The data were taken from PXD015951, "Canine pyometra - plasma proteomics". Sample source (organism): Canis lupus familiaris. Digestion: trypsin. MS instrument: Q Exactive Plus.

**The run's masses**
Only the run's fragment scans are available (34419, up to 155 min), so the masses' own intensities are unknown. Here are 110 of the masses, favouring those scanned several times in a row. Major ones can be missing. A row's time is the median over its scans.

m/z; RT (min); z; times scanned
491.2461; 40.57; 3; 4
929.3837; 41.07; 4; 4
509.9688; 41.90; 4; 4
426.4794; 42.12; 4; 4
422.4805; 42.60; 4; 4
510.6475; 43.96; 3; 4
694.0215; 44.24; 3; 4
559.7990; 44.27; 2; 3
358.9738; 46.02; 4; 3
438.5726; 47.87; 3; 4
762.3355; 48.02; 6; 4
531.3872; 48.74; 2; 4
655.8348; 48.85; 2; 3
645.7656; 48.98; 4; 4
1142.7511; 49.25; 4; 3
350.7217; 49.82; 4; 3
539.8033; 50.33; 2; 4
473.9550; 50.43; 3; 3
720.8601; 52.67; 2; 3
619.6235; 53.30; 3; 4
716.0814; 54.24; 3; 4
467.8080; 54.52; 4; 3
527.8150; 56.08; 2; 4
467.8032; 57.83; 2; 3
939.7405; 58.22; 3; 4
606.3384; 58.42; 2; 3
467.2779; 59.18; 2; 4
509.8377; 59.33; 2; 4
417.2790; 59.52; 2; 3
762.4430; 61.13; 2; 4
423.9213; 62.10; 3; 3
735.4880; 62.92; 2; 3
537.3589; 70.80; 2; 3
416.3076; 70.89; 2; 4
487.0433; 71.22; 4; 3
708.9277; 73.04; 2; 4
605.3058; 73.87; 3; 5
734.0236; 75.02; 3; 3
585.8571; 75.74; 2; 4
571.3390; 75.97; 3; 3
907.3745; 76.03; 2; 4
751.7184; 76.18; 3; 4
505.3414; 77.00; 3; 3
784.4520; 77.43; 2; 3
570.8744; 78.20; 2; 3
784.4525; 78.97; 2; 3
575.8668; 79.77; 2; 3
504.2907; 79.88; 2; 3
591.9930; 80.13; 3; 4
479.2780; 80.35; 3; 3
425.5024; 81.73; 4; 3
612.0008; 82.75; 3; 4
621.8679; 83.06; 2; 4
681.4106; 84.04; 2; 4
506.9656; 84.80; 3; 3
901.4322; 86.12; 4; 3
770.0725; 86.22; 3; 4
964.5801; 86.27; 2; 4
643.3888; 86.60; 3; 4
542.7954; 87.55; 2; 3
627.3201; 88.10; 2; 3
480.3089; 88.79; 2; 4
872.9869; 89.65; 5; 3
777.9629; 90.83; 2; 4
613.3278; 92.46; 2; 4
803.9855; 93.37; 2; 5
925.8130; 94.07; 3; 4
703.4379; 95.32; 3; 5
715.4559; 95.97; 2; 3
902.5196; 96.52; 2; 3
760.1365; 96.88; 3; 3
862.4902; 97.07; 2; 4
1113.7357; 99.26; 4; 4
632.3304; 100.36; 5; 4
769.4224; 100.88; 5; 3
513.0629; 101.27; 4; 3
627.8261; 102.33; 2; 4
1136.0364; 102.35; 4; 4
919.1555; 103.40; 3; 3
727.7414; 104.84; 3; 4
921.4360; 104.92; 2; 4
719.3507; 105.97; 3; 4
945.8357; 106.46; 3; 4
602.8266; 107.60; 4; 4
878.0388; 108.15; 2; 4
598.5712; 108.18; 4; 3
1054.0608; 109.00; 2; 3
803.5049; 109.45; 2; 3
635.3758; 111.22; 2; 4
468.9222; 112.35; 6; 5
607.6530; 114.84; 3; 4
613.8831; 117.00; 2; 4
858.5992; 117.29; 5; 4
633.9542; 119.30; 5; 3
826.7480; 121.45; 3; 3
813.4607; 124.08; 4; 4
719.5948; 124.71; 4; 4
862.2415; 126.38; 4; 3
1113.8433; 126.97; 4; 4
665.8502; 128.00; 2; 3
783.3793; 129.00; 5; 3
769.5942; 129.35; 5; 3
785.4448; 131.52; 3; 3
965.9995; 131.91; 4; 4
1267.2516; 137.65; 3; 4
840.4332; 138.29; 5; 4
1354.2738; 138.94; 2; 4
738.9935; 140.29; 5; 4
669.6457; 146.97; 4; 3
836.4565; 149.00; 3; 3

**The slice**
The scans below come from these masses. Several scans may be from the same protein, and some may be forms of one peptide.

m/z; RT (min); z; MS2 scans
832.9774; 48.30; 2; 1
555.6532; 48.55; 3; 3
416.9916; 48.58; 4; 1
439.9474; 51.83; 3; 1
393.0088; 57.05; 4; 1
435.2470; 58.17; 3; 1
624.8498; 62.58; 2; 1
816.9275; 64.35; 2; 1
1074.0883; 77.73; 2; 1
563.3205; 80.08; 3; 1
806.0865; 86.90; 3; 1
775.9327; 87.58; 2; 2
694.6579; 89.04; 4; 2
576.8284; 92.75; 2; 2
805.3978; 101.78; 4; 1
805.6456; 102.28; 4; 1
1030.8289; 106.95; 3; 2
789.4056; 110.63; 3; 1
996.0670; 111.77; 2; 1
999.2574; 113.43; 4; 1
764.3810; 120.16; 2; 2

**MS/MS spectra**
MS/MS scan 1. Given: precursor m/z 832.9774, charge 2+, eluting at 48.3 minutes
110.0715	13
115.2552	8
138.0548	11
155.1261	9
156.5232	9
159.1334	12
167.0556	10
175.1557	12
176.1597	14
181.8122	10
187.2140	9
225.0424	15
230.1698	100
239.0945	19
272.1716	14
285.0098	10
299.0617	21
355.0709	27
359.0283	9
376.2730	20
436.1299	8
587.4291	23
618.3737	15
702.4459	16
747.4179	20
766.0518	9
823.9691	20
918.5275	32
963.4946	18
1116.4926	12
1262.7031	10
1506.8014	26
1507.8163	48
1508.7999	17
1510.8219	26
Possible sequences: {"(tmt)-K(tmt)DTDENQK(tmt)": "98%"}
Source protein: Complement factor I (CFI, A0A8I3Q318)
Interpreted peaks: 376.2730 [y1], 618.3737 [y3], 747.4179 [y4], 963.4946 [y6], 587.4291 [b1], 702.4459 [b2], 918.5275 [b4], 823.9691 [precursor-H2O^2+], 230.1698 [intact tag]

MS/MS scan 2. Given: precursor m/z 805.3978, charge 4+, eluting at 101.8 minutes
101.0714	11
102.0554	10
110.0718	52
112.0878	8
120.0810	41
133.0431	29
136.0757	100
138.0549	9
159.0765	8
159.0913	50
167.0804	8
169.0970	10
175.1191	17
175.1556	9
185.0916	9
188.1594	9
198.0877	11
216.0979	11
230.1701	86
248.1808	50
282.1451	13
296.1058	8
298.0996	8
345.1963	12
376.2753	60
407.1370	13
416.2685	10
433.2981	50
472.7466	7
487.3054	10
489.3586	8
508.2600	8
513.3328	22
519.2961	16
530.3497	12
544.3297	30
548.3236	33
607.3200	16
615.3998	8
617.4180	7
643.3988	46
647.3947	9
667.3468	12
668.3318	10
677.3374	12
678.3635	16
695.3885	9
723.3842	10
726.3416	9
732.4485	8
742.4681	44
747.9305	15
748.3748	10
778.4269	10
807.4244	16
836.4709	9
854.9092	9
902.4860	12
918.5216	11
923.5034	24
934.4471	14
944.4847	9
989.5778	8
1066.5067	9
Possible sequences: {"(tmt)-SVAGVVC(cam)YTENTVSAASDSFHC(cam)VN(deam)GK(tmt)": "99%"}
Source protein: Complement factor I (CFI, A0A8I3Q318)
Interpreted peaks: 376.2753 [y1], 433.2981 [y2], 548.3236 [y3], 647.3947 [y4], 807.4244 [y5], 944.4847 [y6], 472.7466 [y6^2+], 726.3416 [y11^2+], 854.9092 [y14^2+], 416.2685 [b2], 487.3054 [b3], 544.3297 [b4], 643.3988 [b5], 742.4681 [b6], 902.4860 [b7], 615.3998 [a5], 159.0765 [internal SA], 198.0877 [internal NT-H2O], 216.0979 [internal NT], 298.0996 [internal HC(cam)], 102.0554 [imm(E)], 110.0718 [imm(H)], 120.0810 [imm(F)], 133.0431 [imm(C(cam))], 136.0757 [imm(Y)], 230.1701 [intact tag]

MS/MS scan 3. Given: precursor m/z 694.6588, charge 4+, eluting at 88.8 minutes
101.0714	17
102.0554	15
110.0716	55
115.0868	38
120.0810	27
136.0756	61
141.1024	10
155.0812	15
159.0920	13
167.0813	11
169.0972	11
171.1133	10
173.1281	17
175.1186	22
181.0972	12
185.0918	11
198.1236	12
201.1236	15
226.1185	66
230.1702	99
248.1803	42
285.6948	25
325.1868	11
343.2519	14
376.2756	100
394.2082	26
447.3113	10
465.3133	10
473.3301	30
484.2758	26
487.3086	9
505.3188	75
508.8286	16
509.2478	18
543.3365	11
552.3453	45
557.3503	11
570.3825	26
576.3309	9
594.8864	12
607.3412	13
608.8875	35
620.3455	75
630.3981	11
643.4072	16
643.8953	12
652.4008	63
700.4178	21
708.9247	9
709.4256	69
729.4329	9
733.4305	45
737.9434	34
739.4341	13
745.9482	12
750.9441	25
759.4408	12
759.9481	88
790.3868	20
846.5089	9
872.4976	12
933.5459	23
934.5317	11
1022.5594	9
Possible sequences: {"(tmt)-K(tmt)TQLSSLSNTPQVSLLDEK(tmt)": "99%"}
Source protein: Complement factor I (CFI, A0A8I3Q318)
Interpreted peaks: 376.2756 [y1], 505.3188 [y2], 620.3455 [y3], 733.4305 [y4], 846.5089 [y5], 933.5459 [y6], 465.3133 [b4^2+], 508.8286 [b5^2+], 552.3453 [b6^2+], 608.8875 [b7^2+], 652.4008 [b8^2+], 709.4256 [b9^2+], 759.9481 [b10^2+], 872.4976 [b12^2+], 487.3086 [y2-H2O], 543.3365 [b6-H2O^2+], 643.8953 [b8-NH3^2+], 700.4178 [b9-H2O^2+], 750.9441 [b10-H2O^2+], 173.1281 [internal LS-CO], 198.1236 [internal PQ-CO], 201.1236 [internal LS], 226.1185 [internal PQ], 325.1868 [internal PQV], 101.0714 [imm(Q)], 102.0554 [imm(E)], 230.1702 [intact tag]

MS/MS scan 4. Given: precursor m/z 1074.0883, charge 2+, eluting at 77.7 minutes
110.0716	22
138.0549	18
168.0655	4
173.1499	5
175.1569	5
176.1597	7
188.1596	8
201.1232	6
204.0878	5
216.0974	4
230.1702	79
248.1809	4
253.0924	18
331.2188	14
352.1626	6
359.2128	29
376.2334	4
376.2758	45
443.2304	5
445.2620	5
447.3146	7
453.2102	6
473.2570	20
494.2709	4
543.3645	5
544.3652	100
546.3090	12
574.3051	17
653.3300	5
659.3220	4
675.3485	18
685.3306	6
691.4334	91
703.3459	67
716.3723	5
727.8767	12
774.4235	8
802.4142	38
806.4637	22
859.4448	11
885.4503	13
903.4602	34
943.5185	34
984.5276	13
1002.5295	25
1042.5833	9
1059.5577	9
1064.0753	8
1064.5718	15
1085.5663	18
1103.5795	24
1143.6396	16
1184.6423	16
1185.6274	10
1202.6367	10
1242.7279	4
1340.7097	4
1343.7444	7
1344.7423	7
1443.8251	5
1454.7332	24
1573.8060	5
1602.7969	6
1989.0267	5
Possible sequences: unidentified

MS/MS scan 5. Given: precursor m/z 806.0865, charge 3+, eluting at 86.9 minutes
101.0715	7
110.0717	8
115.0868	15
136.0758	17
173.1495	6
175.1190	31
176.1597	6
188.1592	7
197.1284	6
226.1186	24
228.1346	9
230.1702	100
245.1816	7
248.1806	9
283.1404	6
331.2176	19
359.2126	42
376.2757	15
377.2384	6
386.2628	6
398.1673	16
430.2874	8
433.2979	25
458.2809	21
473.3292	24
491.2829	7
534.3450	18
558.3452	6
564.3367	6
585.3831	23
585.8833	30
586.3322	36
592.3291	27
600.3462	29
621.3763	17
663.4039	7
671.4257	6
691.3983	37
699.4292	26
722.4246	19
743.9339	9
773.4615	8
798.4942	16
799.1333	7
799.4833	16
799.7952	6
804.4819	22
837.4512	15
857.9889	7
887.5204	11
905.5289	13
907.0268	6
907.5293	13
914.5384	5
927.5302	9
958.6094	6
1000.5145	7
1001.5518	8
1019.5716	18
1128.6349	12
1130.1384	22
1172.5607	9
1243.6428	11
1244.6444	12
Possible sequences: {"(tmt)-FNTVITNPQGDYDTSTGK(tmt)": "99%"}
Source protein: Adiponectin B (C1QC, A0A3B0ITT8)
Interpreted peaks: 376.2757 [y1], 433.2979 [y2], 534.3450 [y3], 621.3763 [y4], 722.4246 [y5], 837.4512 [y6], 1000.5145 [y7], 1172.5607 [y9], 377.2384 [b1], 491.2829 [b2], 592.3291 [b3], 691.3983 [b4], 804.4819 [b5], 905.5289 [b6], 1019.5716 [b7], 887.5204 [b6-H2O], 564.3367 [a3], 663.4039 [a4], 283.1404 [internal PQG], 398.1673 [internal PQGD], 101.0715 [imm(Q)], 136.0758 [imm(Y)], 230.1702 [intact tag]

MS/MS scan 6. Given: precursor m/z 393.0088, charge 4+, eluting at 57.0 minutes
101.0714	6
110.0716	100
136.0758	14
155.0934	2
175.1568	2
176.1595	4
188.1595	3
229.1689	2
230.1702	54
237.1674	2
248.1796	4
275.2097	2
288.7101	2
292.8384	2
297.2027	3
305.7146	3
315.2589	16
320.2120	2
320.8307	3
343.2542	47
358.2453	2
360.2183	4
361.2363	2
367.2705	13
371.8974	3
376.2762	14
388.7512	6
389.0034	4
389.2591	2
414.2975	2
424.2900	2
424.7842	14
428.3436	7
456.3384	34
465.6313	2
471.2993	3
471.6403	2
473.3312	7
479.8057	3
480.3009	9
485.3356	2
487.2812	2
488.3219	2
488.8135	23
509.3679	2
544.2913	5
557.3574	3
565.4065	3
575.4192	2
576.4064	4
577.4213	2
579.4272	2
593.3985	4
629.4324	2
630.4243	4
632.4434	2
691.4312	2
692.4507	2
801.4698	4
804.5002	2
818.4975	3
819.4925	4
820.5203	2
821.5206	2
Possible sequences: {"(tmt)-LIHQDK(tmt)K(tmt)": "99%"}
Source protein: Complement factor I (CFI, A0A8I3Q318)
Interpreted peaks: 376.2762 [y1], 367.2705 [y2^2+], 424.7842 [y3^2+], 488.8135 [y4^2+], 371.8974 [y5^3+], 343.2542 [b1], 456.3384 [b2], 593.3985 [b3], 297.2027 [b3^2+], 479.8057 [y4-H2O^2+], 480.3009 [y4-NH3^2+], 315.2589 [a1], 428.3436 [a2], 565.4065 [a3], 388.7512 [precursor-NH3^4+], 101.0714 [imm(Q)], 110.0716 [imm(H)], 230.1702 [intact tag], 389.0034 [precursor-NH3^4+ 13C]

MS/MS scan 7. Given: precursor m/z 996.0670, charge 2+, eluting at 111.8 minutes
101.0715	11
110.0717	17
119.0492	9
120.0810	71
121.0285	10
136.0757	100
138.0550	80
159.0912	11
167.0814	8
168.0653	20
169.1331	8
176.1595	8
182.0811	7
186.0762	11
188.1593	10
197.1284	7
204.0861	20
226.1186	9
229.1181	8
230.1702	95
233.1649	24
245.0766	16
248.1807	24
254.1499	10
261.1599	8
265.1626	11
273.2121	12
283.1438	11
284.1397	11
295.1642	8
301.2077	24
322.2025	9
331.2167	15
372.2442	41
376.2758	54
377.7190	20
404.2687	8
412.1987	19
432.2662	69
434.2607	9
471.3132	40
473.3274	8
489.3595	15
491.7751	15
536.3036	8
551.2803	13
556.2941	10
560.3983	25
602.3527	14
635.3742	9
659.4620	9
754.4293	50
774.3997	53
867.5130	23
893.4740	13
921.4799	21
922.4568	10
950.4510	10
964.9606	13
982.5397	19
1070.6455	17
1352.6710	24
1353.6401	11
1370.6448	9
Possible sequences: {"(tmt)-AAVMGDFPWQVAIK(tmt)": "99%"}
Source protein: Complement factor I (CFI, A0A8I3Q318)
Interpreted peaks: 376.2758 [y1], 489.3595 [y2], 560.3983 [y3], 659.4620 [y4], 1070.6455 [y7], 301.2077 [b1], 372.2442 [b2], 471.3132 [b3], 602.3527 [b4], 774.3997 [b6], 921.4799 [b7], 273.2121 [a1], 893.4740 [a7], 412.1987 [internal PWQ], 101.0715 [imm(Q)], 120.0810 [imm(F)], 159.0912 [imm(W)], 230.1702 [intact tag]

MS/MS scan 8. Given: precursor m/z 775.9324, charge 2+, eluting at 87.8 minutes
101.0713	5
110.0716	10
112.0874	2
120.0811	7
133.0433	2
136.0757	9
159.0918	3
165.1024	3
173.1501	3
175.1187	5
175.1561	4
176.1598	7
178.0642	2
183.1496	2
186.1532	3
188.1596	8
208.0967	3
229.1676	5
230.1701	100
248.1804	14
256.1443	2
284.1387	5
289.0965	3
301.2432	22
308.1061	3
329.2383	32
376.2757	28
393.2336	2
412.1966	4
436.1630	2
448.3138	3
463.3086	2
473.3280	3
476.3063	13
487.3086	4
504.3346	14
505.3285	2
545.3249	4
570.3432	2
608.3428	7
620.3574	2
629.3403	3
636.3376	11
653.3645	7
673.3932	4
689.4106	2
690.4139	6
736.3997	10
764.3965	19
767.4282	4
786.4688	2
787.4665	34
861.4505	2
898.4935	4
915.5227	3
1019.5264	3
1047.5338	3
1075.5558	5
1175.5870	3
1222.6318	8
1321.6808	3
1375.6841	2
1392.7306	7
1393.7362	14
Possible sequences: {"(tmt)-VFC(cam)QPWQK(tmt)": "99%"}
Source protein: Complement factor I (CFI, A0A8I3Q318)
Interpreted peaks: 376.2757 [y1], 504.3346 [y2], 690.4139 [y3], 787.4665 [y4], 915.5227 [y5], 1075.5558 [y6], 1222.6318 [y7], 329.2383 [b1], 476.3063 [b2], 636.3376 [b3], 764.3965 [b4], 861.4505 [b5], 1047.5338 [b6], 1175.5870 [b7], 487.3086 [y2-NH3], 673.3932 [y3-NH3], 898.4935 [y5-NH3], 301.2432 [a1], 448.3138 [a2], 608.3428 [a3], 736.3997 [a4], 256.1443 [internal PW-CO], 284.1387 [internal PW], 289.0965 [internal C(cam)Q], 308.1061 [internal FC(cam)], 412.1966 [internal QPW], 436.1630 [internal FC(cam)Q], 101.0713 [imm(Q)], 120.0811 [imm(F)], 133.0433 [imm(C(cam))], 159.0918 [imm(W)], 230.1701 [intact tag]

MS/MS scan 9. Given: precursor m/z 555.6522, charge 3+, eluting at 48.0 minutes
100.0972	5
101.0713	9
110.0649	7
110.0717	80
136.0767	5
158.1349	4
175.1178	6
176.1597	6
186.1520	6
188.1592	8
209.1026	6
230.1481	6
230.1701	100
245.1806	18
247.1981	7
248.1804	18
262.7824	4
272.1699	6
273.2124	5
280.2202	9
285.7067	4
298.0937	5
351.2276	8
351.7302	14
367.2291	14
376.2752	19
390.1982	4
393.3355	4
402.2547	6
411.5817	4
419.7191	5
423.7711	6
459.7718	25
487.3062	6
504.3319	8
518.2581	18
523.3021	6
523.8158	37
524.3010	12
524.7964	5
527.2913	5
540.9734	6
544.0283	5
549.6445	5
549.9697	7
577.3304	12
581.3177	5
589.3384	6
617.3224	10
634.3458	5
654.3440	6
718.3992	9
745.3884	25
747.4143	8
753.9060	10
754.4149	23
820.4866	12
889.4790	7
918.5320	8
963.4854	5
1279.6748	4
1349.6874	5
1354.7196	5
Same neutral mass as scan 1, at another charge and at about the same time. The peaks in common include that scan's b4, y1, y4 and y6.
Possible sequences: {"(tmt)-K(tmt)DTDENQK(tmt)": "95%"}
Source protein: Complement factor I (CFI, A0A8I3Q318)
Interpreted peaks: 376.2752 [y1], 504.3319 [y2], 747.4143 [y4], 963.4854 [y6], 351.7302 [b2^2+], 402.2547 [b3^2+], 918.5320 [b4], 459.7718 [b4^2+], 581.3177 [b6^2+], 487.3062 [y2-NH3], 549.6445 [precursor-H2O^3+], 549.9697 [precursor-NH3^3+], 101.0713 [imm(Q)], 230.1701 [intact tag]

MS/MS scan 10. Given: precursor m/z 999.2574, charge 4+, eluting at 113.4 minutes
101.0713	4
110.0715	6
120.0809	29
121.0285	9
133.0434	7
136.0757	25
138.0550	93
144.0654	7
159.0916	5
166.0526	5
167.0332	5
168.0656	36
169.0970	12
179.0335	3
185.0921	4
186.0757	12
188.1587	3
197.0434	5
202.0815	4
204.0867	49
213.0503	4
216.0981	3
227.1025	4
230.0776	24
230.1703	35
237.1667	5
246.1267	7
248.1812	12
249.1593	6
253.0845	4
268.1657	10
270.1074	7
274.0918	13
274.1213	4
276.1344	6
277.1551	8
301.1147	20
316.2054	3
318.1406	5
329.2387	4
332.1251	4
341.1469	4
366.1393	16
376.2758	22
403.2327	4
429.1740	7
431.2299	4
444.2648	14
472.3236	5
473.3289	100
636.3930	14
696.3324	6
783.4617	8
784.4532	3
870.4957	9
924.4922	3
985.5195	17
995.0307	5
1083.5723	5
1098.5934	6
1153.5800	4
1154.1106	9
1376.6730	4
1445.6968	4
Possible sequences: no reliable match

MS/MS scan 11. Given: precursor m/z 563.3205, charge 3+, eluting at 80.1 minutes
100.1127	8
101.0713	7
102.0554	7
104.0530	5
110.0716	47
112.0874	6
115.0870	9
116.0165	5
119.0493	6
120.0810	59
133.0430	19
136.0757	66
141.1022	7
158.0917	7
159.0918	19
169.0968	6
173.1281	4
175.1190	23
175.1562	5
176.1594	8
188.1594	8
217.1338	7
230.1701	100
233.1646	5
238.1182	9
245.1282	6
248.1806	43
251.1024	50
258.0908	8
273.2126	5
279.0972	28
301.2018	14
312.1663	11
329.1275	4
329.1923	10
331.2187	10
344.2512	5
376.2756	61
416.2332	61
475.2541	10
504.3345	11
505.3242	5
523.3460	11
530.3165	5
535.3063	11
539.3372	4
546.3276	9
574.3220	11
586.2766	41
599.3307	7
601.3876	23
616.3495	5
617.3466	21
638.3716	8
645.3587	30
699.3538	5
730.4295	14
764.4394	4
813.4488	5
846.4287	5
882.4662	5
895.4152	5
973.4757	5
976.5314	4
Possible sequences: {"(tmt)-MNVAPAC(cam)LPQK(tmt) via the M+1 peak": "99%"}
Source protein: Coagulation factor X (F10, A0A8C0S477)
Interpreted peaks: 376.2756 [y1], 504.3345 [y2], 601.3876 [y3], 475.2541 [b2], 574.3220 [b3], 645.3587 [b4], 813.4488 [b6], 973.4757 [b7], 546.3276 [a3], 101.0713 [imm(Q)], 104.0530 [imm(M)], 133.0430 [imm(C(cam))], 230.1701 [intact tag]

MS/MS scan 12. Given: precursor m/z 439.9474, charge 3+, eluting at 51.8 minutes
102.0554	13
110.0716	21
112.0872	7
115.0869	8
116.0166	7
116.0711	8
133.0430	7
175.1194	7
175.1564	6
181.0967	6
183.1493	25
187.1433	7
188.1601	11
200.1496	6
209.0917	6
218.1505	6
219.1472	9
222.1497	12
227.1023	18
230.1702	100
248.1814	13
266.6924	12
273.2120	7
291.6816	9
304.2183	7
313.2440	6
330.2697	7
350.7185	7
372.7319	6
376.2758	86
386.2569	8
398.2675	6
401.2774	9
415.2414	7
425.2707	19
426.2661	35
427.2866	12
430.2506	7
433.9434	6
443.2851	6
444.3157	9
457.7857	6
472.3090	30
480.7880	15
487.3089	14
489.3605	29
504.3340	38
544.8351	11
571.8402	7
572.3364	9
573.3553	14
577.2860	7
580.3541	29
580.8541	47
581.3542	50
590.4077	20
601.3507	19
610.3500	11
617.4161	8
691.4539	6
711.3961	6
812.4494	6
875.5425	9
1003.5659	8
Possible sequences: {"(tmt)-GRPSTTLK(tmt)": "99%"}
Source protein: Coagulation factor X (F10, A0A8C0S477)
Interpreted peaks: 376.2758 [y1], 489.3605 [y2], 590.4077 [y3], 691.4539 [y4], 875.5425 [y6], 222.1497 [b2^2+], 415.2414 [b6^2+], 426.2661 [b2-NH3], 610.3500 [b4-NH3], 711.3961 [b5-NH3], 812.4494 [b6-NH3], 433.9434 [precursor-H2O^3+], 112.0872 [imm(R-NH3)], 230.1702 [intact tag]

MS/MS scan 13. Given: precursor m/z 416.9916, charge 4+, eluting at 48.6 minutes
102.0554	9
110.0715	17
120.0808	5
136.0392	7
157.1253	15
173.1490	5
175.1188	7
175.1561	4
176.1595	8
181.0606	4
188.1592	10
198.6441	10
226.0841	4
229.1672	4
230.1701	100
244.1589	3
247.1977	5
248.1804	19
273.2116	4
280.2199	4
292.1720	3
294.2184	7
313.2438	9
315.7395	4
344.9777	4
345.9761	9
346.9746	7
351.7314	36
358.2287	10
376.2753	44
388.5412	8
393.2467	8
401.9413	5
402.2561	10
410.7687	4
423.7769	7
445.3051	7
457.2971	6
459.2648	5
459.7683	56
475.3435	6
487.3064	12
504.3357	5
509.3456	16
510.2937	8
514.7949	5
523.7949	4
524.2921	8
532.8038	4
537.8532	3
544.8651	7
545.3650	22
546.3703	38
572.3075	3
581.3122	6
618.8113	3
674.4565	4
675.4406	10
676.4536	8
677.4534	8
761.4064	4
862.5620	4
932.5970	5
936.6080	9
Same neutral mass as scan 9, in a different charge state. Shared peaks include that scan's b2^2+, b3^2+, b4^2+, b6^2+, y1 and y2.
Possible sequences: {"(tmt)-K(tmt)DTDENQK(tmt)": "99%"}
Source protein: Complement factor I (CFI, A0A8I3Q318)
Interpreted peaks: 376.2753 [y1], 504.3357 [y2], 294.2184 [b1^2+], 351.7314 [b2^2+], 402.2561 [b3^2+], 459.7683 [b4^2+], 524.2921 [b5^2+], 581.3122 [b6^2+], 487.3064 [y2-NH3], 244.1589 [y2-NH3^2+], 393.2467 [b3-H2O^2+], 572.3075 [b6-H2O^2+], 674.4565 [a2], 102.0554 [imm(E)], 230.1701 [intact tag]

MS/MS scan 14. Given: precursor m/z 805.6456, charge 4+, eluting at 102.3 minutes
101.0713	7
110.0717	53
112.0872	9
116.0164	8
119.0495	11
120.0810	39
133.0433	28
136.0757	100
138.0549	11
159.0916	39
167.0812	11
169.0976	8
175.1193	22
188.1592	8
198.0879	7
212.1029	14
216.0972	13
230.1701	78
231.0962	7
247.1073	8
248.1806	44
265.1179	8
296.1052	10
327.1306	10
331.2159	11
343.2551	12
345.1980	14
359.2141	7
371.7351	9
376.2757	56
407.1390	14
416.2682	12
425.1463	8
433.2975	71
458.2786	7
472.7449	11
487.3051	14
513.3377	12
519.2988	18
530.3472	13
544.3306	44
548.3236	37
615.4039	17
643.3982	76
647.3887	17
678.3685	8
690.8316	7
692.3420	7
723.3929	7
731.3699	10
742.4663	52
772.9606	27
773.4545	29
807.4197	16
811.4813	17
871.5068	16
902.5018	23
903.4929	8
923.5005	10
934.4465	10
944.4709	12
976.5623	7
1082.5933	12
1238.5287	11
Possible sequences: {"(tmt)-SVAGVVC(cam)YTENTVSAASDSFHC(cam)VN(deam)GK(tmt) via the M+1 peak": "90%"}
Source protein: Complement factor I (CFI, A0A8I3Q318)
Interpreted peaks: 376.2757 [y1], 433.2975 [y2], 548.3236 [y3], 647.3887 [y4], 807.4197 [y5], 944.4709 [y6], 472.7449 [y6^2+], 690.8316 [y10^2+], 416.2682 [b2], 487.3051 [b3], 544.3306 [b4], 643.3982 [b5], 742.4663 [b6], 902.5018 [b7], 615.4039 [a5], 198.0879 [internal NT-H2O], 216.0972 [internal NT], 231.0962 [internal TE], 247.1073 [internal YT-H2O], 265.1179 [internal YT], 407.1390 [internal C(cam)YT-H2O], 425.1463 [internal C(cam)YT], 110.0717 [imm(H)], 120.0810 [imm(F)], 133.0433 [imm(C(cam))], 136.0757 [imm(Y)], 230.1701 [intact tag]

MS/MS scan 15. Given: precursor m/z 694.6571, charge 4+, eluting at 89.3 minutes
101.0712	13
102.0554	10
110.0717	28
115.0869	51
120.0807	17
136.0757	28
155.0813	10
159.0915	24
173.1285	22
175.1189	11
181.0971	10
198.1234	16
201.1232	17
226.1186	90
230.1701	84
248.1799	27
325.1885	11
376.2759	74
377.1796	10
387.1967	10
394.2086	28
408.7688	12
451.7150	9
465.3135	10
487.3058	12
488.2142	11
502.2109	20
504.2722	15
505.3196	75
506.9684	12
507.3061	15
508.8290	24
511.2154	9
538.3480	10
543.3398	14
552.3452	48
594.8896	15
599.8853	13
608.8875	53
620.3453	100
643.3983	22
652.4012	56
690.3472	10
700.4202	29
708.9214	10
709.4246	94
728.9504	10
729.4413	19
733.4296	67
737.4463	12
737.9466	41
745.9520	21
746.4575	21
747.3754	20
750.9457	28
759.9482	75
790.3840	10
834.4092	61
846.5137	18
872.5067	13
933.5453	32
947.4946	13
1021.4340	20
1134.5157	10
Same precursor as scan 3. The peaks in common include scan 3's b10^2+, b12^2+, y1, y2, y3, y4, y5 and y6.
Possible sequences: {"(tmt)-K(tmt)TQLSSLSNTPQVSLLDEK(tmt)": "99%"}
Source protein: Complement factor I (CFI, A0A8I3Q318)
Interpreted peaks: 376.2759 [y1], 505.3196 [y2], 620.3453 [y3], 733.4296 [y4], 846.5137 [y5], 933.5453 [y6], 408.7688 [b3^2+], 465.3135 [b4^2+], 508.8290 [b5^2+], 552.3452 [b6^2+], 608.8875 [b7^2+], 652.4012 [b8^2+], 709.4246 [b9^2+], 759.9482 [b10^2+], 872.5067 [b12^2+], 487.3058 [y2-H2O], 543.3398 [b6-H2O^2+], 599.8853 [b7-H2O^2+], 643.3983 [b8-H2O^2+], 700.4202 [b9-H2O^2+], 750.9457 [b10-H2O^2+], 173.1285 [internal LS-CO], 198.1234 [internal PQ-CO], 201.1232 [internal LS], 226.1186 [internal PQ], 325.1885 [internal PQV], 101.0712 [imm(Q)], 102.0554 [imm(E)], 230.1701 [intact tag]

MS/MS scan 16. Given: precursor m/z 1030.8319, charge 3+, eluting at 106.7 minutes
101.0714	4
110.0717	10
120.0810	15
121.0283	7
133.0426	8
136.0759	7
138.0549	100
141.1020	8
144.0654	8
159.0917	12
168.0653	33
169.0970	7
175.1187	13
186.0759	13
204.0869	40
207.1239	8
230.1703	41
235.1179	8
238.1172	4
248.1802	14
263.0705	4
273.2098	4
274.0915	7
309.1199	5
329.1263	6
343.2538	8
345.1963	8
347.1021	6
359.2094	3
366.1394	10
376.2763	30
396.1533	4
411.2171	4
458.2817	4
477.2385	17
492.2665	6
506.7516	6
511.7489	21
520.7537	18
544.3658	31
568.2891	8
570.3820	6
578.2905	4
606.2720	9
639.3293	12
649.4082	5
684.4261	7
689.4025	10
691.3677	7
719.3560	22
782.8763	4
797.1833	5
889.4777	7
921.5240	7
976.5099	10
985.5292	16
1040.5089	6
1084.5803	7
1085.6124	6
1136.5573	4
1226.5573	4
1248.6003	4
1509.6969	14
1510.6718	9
Possible sequences: {"(tmt)-EC(cam)SLPHSIPAC(cam)VPWSSYLFQPNDR via the M+1 peak": "70%"}
Source protein: Complement factor I (CFI, A0A8I3Q318), if the peptide is right
Interpreted peaks: 175.1187 [y1], 1226.5573 [y10], 1509.6969 [y12], 359.2094 [b1], 606.2720 [b3], 719.3560 [b4], 477.2385 [b6^2+], 1040.5089 [b7], 520.7537 [b7^2+], 511.7489 [b7-H2O^2+], 568.2891 [b8-H2O^2+], 578.2905 [a3], 329.1263 [internal PAC(cam)], 101.0714 [imm(Q)], 110.0717 [imm(H)], 120.0810 [imm(F)], 133.0426 [imm(C(cam))], 136.0759 [imm(Y)], 159.0917 [imm(W)], 230.1703 [intact tag]

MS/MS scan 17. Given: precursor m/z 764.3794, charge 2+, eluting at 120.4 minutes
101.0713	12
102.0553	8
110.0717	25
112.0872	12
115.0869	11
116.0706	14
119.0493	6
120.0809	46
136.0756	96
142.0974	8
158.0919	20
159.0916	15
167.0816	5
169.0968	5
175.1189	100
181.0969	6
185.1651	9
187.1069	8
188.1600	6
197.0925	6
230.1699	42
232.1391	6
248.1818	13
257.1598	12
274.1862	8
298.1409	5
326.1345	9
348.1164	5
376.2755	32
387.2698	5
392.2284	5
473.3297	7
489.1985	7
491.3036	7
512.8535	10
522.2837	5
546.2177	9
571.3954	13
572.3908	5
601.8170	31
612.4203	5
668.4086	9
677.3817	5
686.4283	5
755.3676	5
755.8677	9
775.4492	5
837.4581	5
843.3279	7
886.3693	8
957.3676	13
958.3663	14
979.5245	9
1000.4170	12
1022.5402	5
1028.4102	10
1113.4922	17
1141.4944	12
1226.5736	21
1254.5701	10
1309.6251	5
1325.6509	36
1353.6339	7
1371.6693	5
Possible sequences: no peptide assigned

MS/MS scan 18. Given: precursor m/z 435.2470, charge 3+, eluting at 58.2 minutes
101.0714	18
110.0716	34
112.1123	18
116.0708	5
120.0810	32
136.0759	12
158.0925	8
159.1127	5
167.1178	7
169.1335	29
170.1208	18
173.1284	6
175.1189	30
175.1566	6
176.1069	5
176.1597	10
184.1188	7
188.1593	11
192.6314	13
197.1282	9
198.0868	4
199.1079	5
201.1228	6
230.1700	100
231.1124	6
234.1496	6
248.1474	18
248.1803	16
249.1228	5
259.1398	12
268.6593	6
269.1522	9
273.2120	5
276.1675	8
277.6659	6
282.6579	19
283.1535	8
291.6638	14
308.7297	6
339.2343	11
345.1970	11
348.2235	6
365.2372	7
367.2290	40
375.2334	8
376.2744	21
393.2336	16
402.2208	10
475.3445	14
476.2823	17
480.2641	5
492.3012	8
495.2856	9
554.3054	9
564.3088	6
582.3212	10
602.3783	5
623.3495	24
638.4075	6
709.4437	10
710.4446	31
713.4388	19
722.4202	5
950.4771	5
Possible sequences: {"(tmt)-HQSVFTVTR": "90%"}
Source protein: Adiponectin B (C1QC, A0A3B0ITT8)
Interpreted peaks: 175.1189 [y1], 276.1675 [y2], 375.2334 [y3], 476.2823 [y4], 623.3495 [y5], 722.4202 [y6], 367.2290 [b1], 184.1188 [b1^2+], 495.2856 [b2], 248.1474 [b2^2+], 582.3212 [b3], 291.6638 [b3^2+], 158.0925 [y1-NH3], 259.1398 [y2-NH3], 564.3088 [b3-H2O], 282.6579 [b3-H2O^2+], 283.1535 [b3-NH3^2+], 339.2343 [a1], 101.0714 [imm(Q)], 110.0716 [imm(H)], 120.0810 [imm(F)], 230.1700 [intact tag]

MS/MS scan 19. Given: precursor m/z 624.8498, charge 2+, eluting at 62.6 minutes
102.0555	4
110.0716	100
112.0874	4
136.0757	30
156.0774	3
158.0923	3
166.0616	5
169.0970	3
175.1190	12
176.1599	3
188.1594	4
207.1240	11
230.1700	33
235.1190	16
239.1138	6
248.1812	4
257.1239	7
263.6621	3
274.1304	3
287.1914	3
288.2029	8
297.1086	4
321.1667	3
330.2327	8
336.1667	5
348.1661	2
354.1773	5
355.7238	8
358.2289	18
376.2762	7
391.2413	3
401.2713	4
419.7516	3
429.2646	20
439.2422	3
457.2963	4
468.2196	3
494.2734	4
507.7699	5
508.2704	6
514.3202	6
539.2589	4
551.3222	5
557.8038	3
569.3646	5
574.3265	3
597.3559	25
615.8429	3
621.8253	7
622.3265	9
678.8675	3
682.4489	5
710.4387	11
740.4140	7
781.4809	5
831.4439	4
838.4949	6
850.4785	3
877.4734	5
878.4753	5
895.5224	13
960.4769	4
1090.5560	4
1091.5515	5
Possible sequences: {"(tmt)-GAAPALAGGPHT": "99%"}
Source protein: Coagulation factor X (F10, A0A8C0S477)
Interpreted peaks: 257.1239 [y2], 354.1773 [y3], 468.2196 [y5], 539.2589 [y6], 287.1914 [b1], 358.2289 [b2], 429.2646 [b3], 597.3559 [b5], 710.4387 [b6], 781.4809 [b7], 838.4949 [b8], 895.5224 [b9], 102.0555 [y1-H2O], 239.1138 [y2-H2O], 336.1667 [y3-H2O], 330.2327 [a2], 401.2713 [a3], 569.3646 [a5], 682.4489 [a6], 615.8429 [precursor-H2O^2+], 169.0970 [internal AP], 207.1240 [internal PH-CO], 235.1190 [internal PH], 110.0716 [imm(H)], 230.1700 [intact tag]

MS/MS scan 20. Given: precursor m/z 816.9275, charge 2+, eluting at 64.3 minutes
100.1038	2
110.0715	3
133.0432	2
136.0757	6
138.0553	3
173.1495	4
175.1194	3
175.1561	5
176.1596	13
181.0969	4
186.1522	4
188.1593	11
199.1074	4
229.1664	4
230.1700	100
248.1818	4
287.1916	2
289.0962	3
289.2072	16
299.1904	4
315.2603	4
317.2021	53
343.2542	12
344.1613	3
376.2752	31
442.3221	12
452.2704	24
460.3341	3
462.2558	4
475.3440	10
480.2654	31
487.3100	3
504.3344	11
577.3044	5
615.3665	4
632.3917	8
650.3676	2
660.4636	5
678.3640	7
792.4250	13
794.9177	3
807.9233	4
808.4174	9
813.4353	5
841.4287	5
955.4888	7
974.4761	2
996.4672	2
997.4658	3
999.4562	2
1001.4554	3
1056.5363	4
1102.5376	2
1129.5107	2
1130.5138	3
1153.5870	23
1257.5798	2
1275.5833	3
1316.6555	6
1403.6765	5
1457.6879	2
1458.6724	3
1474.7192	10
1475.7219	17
Possible sequences: {"(tmt)-SYPTYC(cam)QQK(tmt)": "99%"}
Source protein: Complement factor I (CFI, A0A8I3Q318)
Interpreted peaks: 376.2752 [y1], 504.3344 [y2], 632.3917 [y3], 792.4250 [y4], 955.4888 [y5], 1056.5363 [y6], 1153.5870 [y7], 577.3044 [y7^2+], 1316.6555 [y8], 317.2021 [b1], 480.2654 [b2], 678.3640 [b4], 841.4287 [b5], 1001.4554 [b6], 1129.5107 [b7], 1257.5798 [b8], 487.3100 [y2-NH3], 615.3665 [y3-NH3], 462.2558 [b2-H2O], 289.2072 [a1], 452.2704 [a2], 650.3676 [a4], 813.4353 [a5], 807.9233 [precursor-H2O^2+], 808.4174 [precursor-NH3^2+], 181.0969 [internal PT-H2O], 199.1074 [internal PT], 289.0962 [internal C(cam)Q], 133.0432 [imm(C(cam))], 136.0757 [imm(Y)], 230.1700 [intact tag], 1130.5138 [b7 13C]

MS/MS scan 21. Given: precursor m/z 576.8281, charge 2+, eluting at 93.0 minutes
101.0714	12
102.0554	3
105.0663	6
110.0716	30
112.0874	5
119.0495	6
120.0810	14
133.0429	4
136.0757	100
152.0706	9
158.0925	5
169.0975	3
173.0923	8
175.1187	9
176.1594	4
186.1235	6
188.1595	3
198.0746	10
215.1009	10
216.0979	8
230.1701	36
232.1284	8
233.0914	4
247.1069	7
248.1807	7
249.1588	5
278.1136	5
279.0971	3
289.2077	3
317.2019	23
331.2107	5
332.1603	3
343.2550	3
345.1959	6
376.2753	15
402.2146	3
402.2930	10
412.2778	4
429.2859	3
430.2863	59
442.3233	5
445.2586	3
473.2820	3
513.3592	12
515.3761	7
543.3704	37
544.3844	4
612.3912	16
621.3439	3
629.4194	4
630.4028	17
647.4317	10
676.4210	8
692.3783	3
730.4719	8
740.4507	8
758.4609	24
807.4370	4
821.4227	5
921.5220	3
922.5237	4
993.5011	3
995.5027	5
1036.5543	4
Possible sequences: {"(tmt)-SLISQYNV": "98%"}
Source protein: Complement factor I (CFI, A0A8I3Q318)
Interpreted peaks: 232.1284 [y2], 317.2019 [b1], 430.2863 [b2], 543.3704 [b3], 630.4028 [b4], 758.4609 [b5], 921.5220 [b6], 215.1009 [y2-NH3], 412.2778 [b2-H2O], 612.3912 [b4-H2O], 740.4507 [b5-H2O], 289.2077 [a1], 402.2930 [a2], 515.3761 [a3], 216.0979 [internal SQ], 278.1136 [internal YN], 101.0714 [imm(Q)], 136.0757 [imm(Y)], 230.1701 [intact tag]

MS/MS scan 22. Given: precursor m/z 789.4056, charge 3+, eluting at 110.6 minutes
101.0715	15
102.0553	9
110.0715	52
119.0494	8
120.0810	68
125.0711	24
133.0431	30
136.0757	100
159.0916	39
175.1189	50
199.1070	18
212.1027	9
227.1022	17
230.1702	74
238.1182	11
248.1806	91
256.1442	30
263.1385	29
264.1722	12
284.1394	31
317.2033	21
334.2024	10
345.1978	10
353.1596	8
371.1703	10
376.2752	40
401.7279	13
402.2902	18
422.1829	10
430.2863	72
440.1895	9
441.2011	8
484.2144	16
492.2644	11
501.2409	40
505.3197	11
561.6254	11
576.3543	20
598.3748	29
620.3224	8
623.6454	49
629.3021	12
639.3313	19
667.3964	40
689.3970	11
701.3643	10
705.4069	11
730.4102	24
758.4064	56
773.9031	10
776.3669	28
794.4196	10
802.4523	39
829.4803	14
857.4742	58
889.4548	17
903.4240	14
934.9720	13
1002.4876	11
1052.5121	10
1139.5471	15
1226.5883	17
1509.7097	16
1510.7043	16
Possible sequences: {"(tmt)-SIPAC(cam)VPWSSYLFQPNDR": "90%"}
Source protein: Complement factor I (CFI, A0A8I3Q318)
Interpreted peaks: 175.1189 [y1], 501.2409 [y4], 629.3021 [y5], 776.3669 [y6], 889.4548 [y7], 1052.5121 [y8], 1139.5471 [y9], 1226.5883 [y10], 1509.7097 [y12], 317.2033 [b1], 430.2863 [b2], 598.3748 [b4], 758.4064 [b5], 857.4742 [b6], 484.2144 [y4-NH3], 402.2902 [a2], 730.4102 [a5], 829.4803 [a6], 212.1027 [internal PN], 256.1442 [internal PW-CO], 284.1394 [internal PW], 353.1596 [internal PWS-H2O], 371.1703 [internal PWS], 101.0715 [imm(Q)], 120.0810 [imm(F)], 133.0431 [imm(C(cam))], 136.0757 [imm(Y)], 159.0916 [imm(W)], 230.1702 [intact tag], 1510.7043 [y12 13C]

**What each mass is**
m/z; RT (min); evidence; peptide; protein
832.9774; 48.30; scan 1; (tmt)-K(tmt)DTDENQK(tmt); CFI
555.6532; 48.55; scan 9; (tmt)-K(tmt)DTDENQK(tmt); CFI
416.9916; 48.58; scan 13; (tmt)-K(tmt)DTDENQK(tmt); CFI
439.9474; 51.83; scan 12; (tmt)-GRPSTTLK(tmt); F10
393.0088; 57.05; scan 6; (tmt)-LIHQDK(tmt)K(tmt); CFI
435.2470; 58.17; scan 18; (tmt)-HQSVFTVTR; C1QC
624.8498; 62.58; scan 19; (tmt)-GAAPALAGGPHT; F10
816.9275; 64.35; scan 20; (tmt)-SYPTYC(cam)QQK(tmt); CFI
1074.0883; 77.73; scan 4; unassigned; -
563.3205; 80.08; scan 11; (tmt)-MNVAPAC(cam)LPQK(tmt) via the M+1 peak; F10
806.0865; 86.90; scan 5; (tmt)-FNTVITNPQGDYDTSTGK(tmt); C1QC
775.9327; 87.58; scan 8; (tmt)-VFC(cam)QPWQK(tmt); CFI
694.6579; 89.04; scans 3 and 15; (tmt)-K(tmt)TQLSSLSNTPQVSLLDEK(tmt); CFI
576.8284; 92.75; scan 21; (tmt)-SLISQYNV; CFI
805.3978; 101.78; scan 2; (tmt)-SVAGVVC(cam)YTENTVSAASDSFHC(cam)VN(deam)GK(tmt); CFI
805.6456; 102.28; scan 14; (tmt)-SVAGVVC(cam)YTENTVSAASDSFHC(cam)VN(deam)GK(tmt) via the M+1 peak; CFI
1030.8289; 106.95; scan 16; (tmt)-EC(cam)SLPHSIPAC(cam)VPWSSYLFQPNDR via the M+1 peak (uncertain); CFI, if the peptide is right
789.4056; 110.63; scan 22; (tmt)-SIPAC(cam)VPWSSYLFQPNDR; CFI
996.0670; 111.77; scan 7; (tmt)-AAVMGDFPWQVAIK(tmt); CFI
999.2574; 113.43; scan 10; unassigned; -
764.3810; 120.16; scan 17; unassigned; -

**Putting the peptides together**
- Scans 1, 2, 3, 6, 7, 8, 9, 13, 14, 15, 20, 21 and 22: 9 peptides of Complement factor I (CFI, A0A8I3Q318). These scans cover residues 19-26, 31-49, 63-70, 98-106, 148-154, 224-249, 362-375, 465-482 and 592-599 of its 599 residues. Scan 16 may belong here too.
- Scans 5 and 18: 2 peptides of Adiponectin B (C1QC, A0A3B0ITT8). These scans cover residues 118-126 and 140-157 of its 245 residues.
- Scans 11, 12 and 19: 3 peptides of Coagulation factor X (F10, A0A8C0S477). These scans cover residues 348-358, 383-390 and 482-493 of its 493 residues.